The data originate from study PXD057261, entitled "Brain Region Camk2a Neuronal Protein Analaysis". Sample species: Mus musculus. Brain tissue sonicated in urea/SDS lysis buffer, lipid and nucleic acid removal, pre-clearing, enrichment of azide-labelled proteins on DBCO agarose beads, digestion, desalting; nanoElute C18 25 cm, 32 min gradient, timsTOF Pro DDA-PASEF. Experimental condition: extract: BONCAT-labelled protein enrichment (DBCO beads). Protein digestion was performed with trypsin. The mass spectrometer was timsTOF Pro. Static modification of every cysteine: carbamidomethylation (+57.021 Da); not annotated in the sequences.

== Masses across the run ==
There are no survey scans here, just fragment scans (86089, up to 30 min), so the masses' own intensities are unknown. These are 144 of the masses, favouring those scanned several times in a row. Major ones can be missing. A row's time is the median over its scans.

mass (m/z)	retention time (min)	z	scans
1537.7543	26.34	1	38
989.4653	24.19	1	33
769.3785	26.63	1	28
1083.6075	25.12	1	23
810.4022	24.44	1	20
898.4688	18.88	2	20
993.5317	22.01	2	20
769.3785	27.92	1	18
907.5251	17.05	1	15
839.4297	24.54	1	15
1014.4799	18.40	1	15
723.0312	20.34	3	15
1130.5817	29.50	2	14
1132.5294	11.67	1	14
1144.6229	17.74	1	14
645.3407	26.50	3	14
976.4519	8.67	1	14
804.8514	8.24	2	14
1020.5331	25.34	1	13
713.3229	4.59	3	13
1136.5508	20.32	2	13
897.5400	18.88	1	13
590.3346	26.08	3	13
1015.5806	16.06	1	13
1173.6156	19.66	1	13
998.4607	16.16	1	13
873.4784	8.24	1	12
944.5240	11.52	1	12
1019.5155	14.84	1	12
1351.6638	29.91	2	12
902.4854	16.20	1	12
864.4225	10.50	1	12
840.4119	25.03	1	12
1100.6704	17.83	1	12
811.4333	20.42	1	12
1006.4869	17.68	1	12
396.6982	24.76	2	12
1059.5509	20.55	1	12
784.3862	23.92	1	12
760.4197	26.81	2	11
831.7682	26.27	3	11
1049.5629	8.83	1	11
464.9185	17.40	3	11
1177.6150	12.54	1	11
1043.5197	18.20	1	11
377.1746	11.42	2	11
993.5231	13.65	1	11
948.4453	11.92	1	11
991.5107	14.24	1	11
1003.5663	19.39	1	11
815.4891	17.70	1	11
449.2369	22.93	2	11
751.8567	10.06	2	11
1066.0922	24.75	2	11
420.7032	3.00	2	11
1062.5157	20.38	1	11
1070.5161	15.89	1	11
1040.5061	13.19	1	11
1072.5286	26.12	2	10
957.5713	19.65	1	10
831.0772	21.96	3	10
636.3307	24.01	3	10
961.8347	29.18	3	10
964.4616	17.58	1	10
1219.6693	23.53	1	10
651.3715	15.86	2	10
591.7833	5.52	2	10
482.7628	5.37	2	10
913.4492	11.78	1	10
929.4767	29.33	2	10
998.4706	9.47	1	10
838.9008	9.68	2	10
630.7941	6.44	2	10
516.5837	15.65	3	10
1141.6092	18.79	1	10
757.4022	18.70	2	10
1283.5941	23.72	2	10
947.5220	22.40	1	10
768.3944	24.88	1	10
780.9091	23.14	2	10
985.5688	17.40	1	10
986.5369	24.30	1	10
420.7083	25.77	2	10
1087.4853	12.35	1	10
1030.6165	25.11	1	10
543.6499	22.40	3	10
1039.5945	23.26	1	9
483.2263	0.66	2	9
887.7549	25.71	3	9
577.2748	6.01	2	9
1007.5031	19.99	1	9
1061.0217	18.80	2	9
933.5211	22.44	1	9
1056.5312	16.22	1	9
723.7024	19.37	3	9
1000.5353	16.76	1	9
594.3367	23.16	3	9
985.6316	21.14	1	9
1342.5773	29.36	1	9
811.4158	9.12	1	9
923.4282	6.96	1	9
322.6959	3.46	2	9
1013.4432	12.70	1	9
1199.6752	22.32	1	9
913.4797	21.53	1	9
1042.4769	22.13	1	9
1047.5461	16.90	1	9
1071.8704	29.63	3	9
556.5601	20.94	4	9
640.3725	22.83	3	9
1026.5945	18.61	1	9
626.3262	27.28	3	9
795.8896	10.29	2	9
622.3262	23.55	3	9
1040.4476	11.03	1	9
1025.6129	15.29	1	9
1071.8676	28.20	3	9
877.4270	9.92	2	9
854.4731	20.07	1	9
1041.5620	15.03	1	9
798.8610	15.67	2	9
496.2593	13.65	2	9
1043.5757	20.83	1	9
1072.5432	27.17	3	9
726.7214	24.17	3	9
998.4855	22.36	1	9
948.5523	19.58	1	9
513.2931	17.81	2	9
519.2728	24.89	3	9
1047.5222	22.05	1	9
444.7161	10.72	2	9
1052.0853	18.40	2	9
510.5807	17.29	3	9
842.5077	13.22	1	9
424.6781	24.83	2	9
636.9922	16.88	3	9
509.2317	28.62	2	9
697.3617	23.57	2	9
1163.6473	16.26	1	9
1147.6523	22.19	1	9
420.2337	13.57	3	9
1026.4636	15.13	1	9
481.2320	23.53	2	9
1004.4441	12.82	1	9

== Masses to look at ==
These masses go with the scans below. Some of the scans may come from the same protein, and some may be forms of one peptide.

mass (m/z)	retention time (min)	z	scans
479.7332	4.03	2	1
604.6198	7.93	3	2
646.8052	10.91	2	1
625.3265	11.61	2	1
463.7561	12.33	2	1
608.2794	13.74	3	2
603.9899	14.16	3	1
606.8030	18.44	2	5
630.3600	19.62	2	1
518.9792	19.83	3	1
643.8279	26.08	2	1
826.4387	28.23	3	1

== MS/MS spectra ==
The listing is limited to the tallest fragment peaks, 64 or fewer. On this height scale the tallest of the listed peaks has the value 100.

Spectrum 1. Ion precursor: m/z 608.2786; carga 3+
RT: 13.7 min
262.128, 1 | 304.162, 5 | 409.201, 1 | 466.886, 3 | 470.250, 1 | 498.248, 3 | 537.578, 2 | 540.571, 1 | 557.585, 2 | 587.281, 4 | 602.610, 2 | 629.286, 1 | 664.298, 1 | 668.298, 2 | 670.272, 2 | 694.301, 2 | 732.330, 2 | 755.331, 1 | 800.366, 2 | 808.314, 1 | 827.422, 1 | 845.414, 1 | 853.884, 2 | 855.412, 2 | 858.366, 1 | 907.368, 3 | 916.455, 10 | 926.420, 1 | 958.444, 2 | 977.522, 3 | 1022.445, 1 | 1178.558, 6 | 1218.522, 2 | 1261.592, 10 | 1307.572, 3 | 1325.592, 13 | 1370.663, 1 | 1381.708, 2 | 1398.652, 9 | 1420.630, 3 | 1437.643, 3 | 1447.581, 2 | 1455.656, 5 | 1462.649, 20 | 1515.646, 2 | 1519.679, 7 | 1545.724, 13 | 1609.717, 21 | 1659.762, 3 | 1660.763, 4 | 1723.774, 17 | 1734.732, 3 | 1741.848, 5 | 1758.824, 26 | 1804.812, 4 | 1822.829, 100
Candidate peptides:
- VNFHM[+15.9949]FDVGGQRDER, probability 99%
From: Guanine nucleotide-binding protein G(s) subunit alpha isoforms XLas (Gnas, Q6R0H7) (or a close relative)
Fragment matches:
mz,ion
304.162,y2
409.201,y7^2
470.250,a4
498.248,b4
602.610,parent-NH3^3
800.366,y7-NH3
907.368,b7
916.455,y8
1178.558,y10
1261.592,y11-CH4SO
1307.572,y11-H2O
1325.592,y11
1398.652,y12-CH4SO
1462.649,y12
1519.679,b13
1545.724,y13-CH4SO
1609.717,y13
1659.762,y14-CH4SO
1660.763,y14-CH4SO M+1
1723.774,y14
1822.829,parent

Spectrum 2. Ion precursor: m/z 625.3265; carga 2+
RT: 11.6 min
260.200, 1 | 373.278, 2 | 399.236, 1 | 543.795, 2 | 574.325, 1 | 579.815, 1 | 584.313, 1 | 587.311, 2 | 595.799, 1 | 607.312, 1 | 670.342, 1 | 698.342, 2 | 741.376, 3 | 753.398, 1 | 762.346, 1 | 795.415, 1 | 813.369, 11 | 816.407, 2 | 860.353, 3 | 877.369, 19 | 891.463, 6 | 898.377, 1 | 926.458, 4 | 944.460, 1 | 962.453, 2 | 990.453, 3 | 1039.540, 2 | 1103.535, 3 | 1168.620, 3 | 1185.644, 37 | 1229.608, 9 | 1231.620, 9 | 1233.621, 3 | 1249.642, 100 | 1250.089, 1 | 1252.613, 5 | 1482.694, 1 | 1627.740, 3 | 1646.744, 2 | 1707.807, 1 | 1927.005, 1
Candidate peptides:
- RLESEM[+15.9949]DILK, probability 90%
From: RAB11-binding protein RELCH (Relch, Q148V7)
Fragment matches:
mz,ion
260.200,y2
373.278,y3
399.236,b3
698.342,b6-CH4SO
762.346,b6
813.369,b7-CH4SO
860.353,b7-NH3
877.369,b7
926.458,b8-CH4SO
962.453,y8-H2O
990.453,b8
1039.540,b9-CH4SO
1103.535,b9
1249.642,parent

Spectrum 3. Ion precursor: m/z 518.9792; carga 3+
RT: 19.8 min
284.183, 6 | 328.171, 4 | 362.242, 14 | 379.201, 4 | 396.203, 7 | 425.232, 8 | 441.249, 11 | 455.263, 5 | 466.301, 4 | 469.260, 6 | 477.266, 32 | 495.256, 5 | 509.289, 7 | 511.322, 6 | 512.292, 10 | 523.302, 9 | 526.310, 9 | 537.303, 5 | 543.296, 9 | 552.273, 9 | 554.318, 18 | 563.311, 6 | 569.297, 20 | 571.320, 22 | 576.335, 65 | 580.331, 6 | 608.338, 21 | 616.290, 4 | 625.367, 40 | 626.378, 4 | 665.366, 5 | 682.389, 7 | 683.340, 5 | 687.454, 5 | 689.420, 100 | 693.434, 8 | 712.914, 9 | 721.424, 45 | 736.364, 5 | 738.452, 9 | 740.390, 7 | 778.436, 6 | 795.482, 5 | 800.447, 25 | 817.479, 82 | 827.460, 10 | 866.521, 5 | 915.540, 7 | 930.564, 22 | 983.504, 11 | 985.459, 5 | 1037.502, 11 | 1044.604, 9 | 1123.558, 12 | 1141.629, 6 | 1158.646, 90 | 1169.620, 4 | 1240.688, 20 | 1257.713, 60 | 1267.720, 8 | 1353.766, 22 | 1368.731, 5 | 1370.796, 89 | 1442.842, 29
Candidate peptides:
- LALVNNLQIVDSKK, probability 99%
From: RAB11-binding protein RELCH (Relch, Q148V7)
Fragment matches:
mz,ion
362.242,y3
441.249,int. LVNN
477.266,y4
511.322,b5
571.320,y10-NH3^2
576.335,y5
608.338,b6-NH3
625.367,b6
689.420,y6
712.914,y13-NH3^2
721.424,y13^2
738.452,b7
800.447,y7-NH3
817.479,y7
866.521,b8
930.564,y8
1044.604,y9
1141.629,y10-NH3
1158.646,y10
1240.688,y11-NH3
1257.713,y11
1353.766,y12-NH3
1370.796,y12

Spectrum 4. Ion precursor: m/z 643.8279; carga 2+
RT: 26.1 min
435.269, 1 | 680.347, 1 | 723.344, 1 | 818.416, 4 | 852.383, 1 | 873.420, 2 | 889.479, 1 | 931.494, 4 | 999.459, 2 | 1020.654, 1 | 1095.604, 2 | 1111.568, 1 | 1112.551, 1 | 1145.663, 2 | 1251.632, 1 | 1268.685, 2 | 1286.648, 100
Candidate peptides:
- [+27.9949]-YFIRDEFLR, probability 35%
From: Guanine nucleotide-binding protein G(s) subunit alpha isoforms XLas (Gnas, Q6R0H7), if the peptide is right
Fragment matches:
mz,ion
435.269,y3
723.344,b5
818.416,y6-NH3
852.383,b6
931.494,y7-NH3
999.459,b7
1095.604,y8
1112.551,b8
1286.648,parent

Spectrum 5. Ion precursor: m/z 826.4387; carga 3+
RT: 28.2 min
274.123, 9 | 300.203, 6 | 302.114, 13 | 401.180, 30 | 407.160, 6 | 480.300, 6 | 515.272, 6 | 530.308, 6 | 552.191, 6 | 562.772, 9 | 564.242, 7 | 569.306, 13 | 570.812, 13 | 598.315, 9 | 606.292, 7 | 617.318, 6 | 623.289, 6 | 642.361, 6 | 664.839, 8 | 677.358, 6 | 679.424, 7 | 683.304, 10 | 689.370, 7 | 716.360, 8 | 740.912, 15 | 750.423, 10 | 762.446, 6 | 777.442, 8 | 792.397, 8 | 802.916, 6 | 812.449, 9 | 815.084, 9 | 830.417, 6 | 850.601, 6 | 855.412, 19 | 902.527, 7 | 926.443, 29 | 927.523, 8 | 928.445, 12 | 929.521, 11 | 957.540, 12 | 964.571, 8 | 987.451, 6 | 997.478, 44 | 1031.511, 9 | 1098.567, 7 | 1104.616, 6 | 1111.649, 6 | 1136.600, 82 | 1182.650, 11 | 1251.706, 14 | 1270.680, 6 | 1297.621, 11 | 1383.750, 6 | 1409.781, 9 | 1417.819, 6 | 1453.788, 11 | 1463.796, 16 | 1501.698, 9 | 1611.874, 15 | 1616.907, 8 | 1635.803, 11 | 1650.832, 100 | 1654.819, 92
Candidate peptides:
- ALKLPNLVDM[+15.9949]AAQVAAGM[+15.9949]AYIER, probability 60%
From: Tyrosine-protein kinase Fyn (Fyn, P39688), if the peptide is right
Fragment matches:
mz,ion
740.912,b14^2
855.412,y7
926.443,y8
964.571,b9
997.478,y9
1182.650,b11
1463.796,b14-NH3

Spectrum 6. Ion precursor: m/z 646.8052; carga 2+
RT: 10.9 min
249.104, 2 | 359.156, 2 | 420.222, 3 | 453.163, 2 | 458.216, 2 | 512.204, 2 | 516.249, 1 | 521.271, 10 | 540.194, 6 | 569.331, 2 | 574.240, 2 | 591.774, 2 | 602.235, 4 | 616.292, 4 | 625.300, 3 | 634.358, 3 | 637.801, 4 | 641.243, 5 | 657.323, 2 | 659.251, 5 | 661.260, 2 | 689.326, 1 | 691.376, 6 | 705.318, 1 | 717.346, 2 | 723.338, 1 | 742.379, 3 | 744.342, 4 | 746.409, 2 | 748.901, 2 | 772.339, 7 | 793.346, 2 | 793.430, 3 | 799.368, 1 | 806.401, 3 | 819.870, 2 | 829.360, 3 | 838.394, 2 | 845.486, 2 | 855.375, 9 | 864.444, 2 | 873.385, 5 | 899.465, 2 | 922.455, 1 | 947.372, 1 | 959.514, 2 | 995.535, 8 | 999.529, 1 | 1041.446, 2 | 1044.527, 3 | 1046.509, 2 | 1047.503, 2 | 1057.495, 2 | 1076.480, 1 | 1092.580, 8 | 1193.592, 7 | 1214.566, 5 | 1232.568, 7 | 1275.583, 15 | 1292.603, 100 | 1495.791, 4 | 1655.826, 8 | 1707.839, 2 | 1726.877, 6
Candidate peptides: unknown

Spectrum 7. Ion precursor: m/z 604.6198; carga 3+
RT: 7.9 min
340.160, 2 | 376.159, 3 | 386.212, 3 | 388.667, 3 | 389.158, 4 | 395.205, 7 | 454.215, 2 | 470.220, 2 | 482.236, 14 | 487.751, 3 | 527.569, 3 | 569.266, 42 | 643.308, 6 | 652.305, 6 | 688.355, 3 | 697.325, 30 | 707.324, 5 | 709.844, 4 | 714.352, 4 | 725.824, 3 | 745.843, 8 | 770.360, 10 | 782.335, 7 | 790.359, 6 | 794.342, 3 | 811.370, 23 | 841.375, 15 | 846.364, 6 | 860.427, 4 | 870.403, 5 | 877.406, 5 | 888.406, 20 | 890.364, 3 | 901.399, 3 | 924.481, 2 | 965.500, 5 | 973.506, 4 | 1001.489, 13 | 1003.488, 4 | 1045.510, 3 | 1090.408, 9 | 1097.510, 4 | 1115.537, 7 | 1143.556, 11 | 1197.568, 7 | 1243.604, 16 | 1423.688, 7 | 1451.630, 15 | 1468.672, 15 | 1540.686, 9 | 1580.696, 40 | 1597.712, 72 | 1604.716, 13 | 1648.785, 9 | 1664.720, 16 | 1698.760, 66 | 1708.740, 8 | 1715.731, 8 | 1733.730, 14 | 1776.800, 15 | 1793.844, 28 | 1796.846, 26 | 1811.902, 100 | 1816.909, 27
Candidate peptides:
- LTEERDGSLNQSSGYR, probability 99%
From: Tyrosine-protein kinase Fyn (Fyn, P39688)
Fragment matches:
mz,ion
340.160,y6-H2O^2
395.205,y3
454.215,y8-NH3^2
482.236,y4
569.266,y5
697.325,y6
725.824,y13-H2O^2
790.359,y14-H2O^2
794.342,y7-NH3
811.370,y7
841.375,y15-NH3^2
870.403,b8-H2O
888.406,b8
1001.489,b9
1097.510,b10-H2O
1115.537,b10
1243.604,b11
1451.630,y13-NH3
1468.672,y13
1580.696,y14-NH3
1597.712,y14
1698.760,y15

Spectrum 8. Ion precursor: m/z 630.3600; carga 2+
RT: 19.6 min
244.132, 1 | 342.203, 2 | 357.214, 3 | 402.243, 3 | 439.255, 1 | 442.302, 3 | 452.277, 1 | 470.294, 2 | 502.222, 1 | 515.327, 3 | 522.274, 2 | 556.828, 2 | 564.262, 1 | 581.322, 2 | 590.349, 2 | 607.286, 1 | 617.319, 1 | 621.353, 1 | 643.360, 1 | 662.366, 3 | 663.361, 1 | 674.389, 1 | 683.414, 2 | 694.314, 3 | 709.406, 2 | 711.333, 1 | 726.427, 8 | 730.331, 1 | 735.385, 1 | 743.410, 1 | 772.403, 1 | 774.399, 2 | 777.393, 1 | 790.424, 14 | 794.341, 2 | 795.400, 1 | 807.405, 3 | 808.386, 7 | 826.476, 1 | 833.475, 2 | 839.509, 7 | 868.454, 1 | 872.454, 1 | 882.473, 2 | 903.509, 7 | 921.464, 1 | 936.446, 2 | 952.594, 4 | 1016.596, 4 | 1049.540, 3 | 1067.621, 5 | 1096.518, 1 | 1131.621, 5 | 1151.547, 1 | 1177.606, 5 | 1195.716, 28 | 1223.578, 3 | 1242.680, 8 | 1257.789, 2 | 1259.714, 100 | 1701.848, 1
Candidate peptides:
- KDLIQM[+15.9949]LVQR, probability 99%
From: DNA topoisomerase 2-beta (Top2b, Q64511)
Fragment matches:
mz,ion
244.132,b2
357.214,b3
402.243,y3
442.302,a4
470.294,b4
515.327,y4
581.322,b5-NH3
621.353,parent-H2O^2
662.366,y5
726.427,y6-CH4SO
790.424,y6
839.509,y7-CH4SO
903.509,y7
952.594,y8-CH4SO
1016.596,y8
1067.621,y9-CH4SO
1131.621,y9
1259.714,parent

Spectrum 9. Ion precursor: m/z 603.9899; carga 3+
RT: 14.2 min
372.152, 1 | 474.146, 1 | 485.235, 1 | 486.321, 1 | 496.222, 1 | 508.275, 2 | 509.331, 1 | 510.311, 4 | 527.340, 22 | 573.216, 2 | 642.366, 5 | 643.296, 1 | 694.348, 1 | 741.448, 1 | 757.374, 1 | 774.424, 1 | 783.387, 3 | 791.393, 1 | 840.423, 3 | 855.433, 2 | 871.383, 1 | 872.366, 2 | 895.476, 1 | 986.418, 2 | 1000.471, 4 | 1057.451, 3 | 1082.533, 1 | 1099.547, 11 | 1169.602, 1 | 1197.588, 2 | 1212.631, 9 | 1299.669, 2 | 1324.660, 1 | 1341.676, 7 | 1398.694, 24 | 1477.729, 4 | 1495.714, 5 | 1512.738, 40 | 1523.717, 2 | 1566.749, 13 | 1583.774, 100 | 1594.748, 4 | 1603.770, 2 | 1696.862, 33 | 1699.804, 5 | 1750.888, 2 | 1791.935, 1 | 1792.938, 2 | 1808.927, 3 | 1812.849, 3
Candidate peptides:
- ILANGEIVQDDDPRVR, probability 99%
From: Protein FAM241B (Fam241b, Q9D882)
Fragment matches:
mz,ion
372.152,int. ANGE
474.146,int. QDDD
509.331,y4-H2O
510.311,y4-NH3
527.340,y4
642.366,y5
783.387,y14-H2O^2
840.423,y15-NH3^2
1000.471,y8
1099.547,y9
1212.631,y10
1341.676,y11
1398.694,y12
1495.714,y13-NH3
1512.738,y13
1566.749,y14-NH3
1583.774,y14
1696.862,y15

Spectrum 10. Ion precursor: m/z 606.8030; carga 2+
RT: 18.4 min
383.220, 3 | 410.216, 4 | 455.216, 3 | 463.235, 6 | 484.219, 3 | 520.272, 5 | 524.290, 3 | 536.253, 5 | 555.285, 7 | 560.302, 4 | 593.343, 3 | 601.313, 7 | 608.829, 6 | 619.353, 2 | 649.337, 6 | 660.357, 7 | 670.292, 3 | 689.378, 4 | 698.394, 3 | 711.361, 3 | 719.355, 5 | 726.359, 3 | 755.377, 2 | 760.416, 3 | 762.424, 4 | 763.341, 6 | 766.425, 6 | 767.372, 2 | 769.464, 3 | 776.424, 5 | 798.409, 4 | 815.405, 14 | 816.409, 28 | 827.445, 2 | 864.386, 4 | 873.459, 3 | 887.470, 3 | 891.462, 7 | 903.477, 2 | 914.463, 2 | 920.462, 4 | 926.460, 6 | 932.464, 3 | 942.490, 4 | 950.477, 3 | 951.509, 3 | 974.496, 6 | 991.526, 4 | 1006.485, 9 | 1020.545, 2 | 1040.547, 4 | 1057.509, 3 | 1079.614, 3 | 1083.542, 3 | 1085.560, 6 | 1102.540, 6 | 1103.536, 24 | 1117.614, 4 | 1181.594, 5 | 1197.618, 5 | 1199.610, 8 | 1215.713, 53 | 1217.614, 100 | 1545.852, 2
Candidate peptides: no peptide assigned

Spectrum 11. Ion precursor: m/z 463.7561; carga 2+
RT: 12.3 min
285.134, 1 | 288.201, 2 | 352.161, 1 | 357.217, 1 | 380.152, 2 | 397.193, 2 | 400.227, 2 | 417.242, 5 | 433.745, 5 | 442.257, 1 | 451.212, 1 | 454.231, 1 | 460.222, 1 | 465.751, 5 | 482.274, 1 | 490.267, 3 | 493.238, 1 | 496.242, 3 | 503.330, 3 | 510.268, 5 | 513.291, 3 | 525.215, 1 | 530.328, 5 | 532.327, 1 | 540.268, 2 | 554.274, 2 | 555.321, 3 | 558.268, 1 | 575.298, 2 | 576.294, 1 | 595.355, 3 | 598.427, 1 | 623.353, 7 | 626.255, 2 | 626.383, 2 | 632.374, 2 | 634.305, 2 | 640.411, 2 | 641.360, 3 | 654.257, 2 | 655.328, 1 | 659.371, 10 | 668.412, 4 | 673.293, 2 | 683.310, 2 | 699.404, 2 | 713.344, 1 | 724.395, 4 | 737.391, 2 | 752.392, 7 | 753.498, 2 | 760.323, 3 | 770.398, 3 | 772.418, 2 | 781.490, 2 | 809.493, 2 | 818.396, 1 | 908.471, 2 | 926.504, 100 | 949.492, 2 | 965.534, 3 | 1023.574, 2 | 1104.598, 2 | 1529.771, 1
Candidate peptides:
- [-17.0265]-QRELLER, probability 99%
From: RAB11-binding protein RELCH (Relch, Q148V7)
Fragment matches:
mz,ion
380.152,b3-NH3
417.242,y3
482.274,a4
493.238,b4-NH3
510.268,b4
530.328,y4
595.355,a5
623.353,b5
641.360,y5-H2O
659.371,y5
724.395,a6
752.392,b6
926.504,parent

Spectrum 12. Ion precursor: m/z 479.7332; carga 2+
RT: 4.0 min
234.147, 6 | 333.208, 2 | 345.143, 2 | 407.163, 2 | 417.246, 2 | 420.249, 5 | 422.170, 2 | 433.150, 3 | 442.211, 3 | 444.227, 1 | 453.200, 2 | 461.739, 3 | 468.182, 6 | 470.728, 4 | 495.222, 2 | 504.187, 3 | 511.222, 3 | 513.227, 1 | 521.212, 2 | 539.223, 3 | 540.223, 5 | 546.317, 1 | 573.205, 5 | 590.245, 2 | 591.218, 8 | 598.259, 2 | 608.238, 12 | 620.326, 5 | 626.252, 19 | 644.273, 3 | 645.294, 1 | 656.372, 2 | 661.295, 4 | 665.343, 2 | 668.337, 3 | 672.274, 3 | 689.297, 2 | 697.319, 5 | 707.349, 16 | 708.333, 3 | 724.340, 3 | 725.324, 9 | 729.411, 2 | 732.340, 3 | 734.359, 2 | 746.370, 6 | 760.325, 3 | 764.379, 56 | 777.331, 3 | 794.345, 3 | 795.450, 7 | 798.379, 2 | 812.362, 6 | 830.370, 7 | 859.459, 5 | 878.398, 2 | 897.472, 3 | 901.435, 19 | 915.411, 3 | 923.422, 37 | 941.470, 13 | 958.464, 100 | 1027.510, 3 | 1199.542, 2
Candidate peptides:
- GHGSEASVSK, probability 99%
From: Leucine zipper protein 1 (Luzp1, Q8R4U7)
Fragment matches:
mz,ion
234.147,y2
333.208,y3
345.143,int. GSEA
420.249,y4
442.211,y9-H2O^2
468.182,b5
470.728,parent-H2O^2
521.212,b6-H2O
539.223,b6
598.259,a7
608.238,b7-H2O
620.326,y6
626.252,b7
707.349,y7
725.324,b8
746.370,y8-H2O
764.379,y8
794.345,b9-H2O
812.362,b9
901.435,y9
958.464,parent

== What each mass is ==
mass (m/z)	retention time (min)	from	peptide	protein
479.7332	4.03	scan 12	GHGSEASVSK	Luzp1
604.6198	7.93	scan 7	LTEERDGSLNQSSGYR	Fyn
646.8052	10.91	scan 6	unknown	-
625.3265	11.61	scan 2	RLESEM[+15.9949]DILK	Relch
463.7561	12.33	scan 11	[-17.0265]-QRELLER	Relch
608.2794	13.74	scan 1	VNFHM[+15.9949]FDVGGQRDER	Gnas (or a close relative)
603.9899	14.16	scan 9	ILANGEIVQDDDPRVR	Fam241b
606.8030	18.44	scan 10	unknown	-
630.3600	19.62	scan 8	KDLIQM[+15.9949]LVQR	Top2b
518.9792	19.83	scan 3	LALVNNLQIVDSKK	Relch
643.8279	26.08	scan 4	[+27.9949]-YFIRDEFLR (only a guess)	Gnas, if the peptide is right
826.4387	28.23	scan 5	ALKLPNLVDM[+15.9949]AAQVAAGM[+15.9949]AYIER (uncertain)	Fyn, if the peptide is right

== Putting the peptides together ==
- Scans 2, 3 and 11: 3 peptides of RAB11-binding protein RELCH (Relch, Q148V7). These scans cover residues 382-391, 1036-1042 and 1093-1106 of its 1216 residues.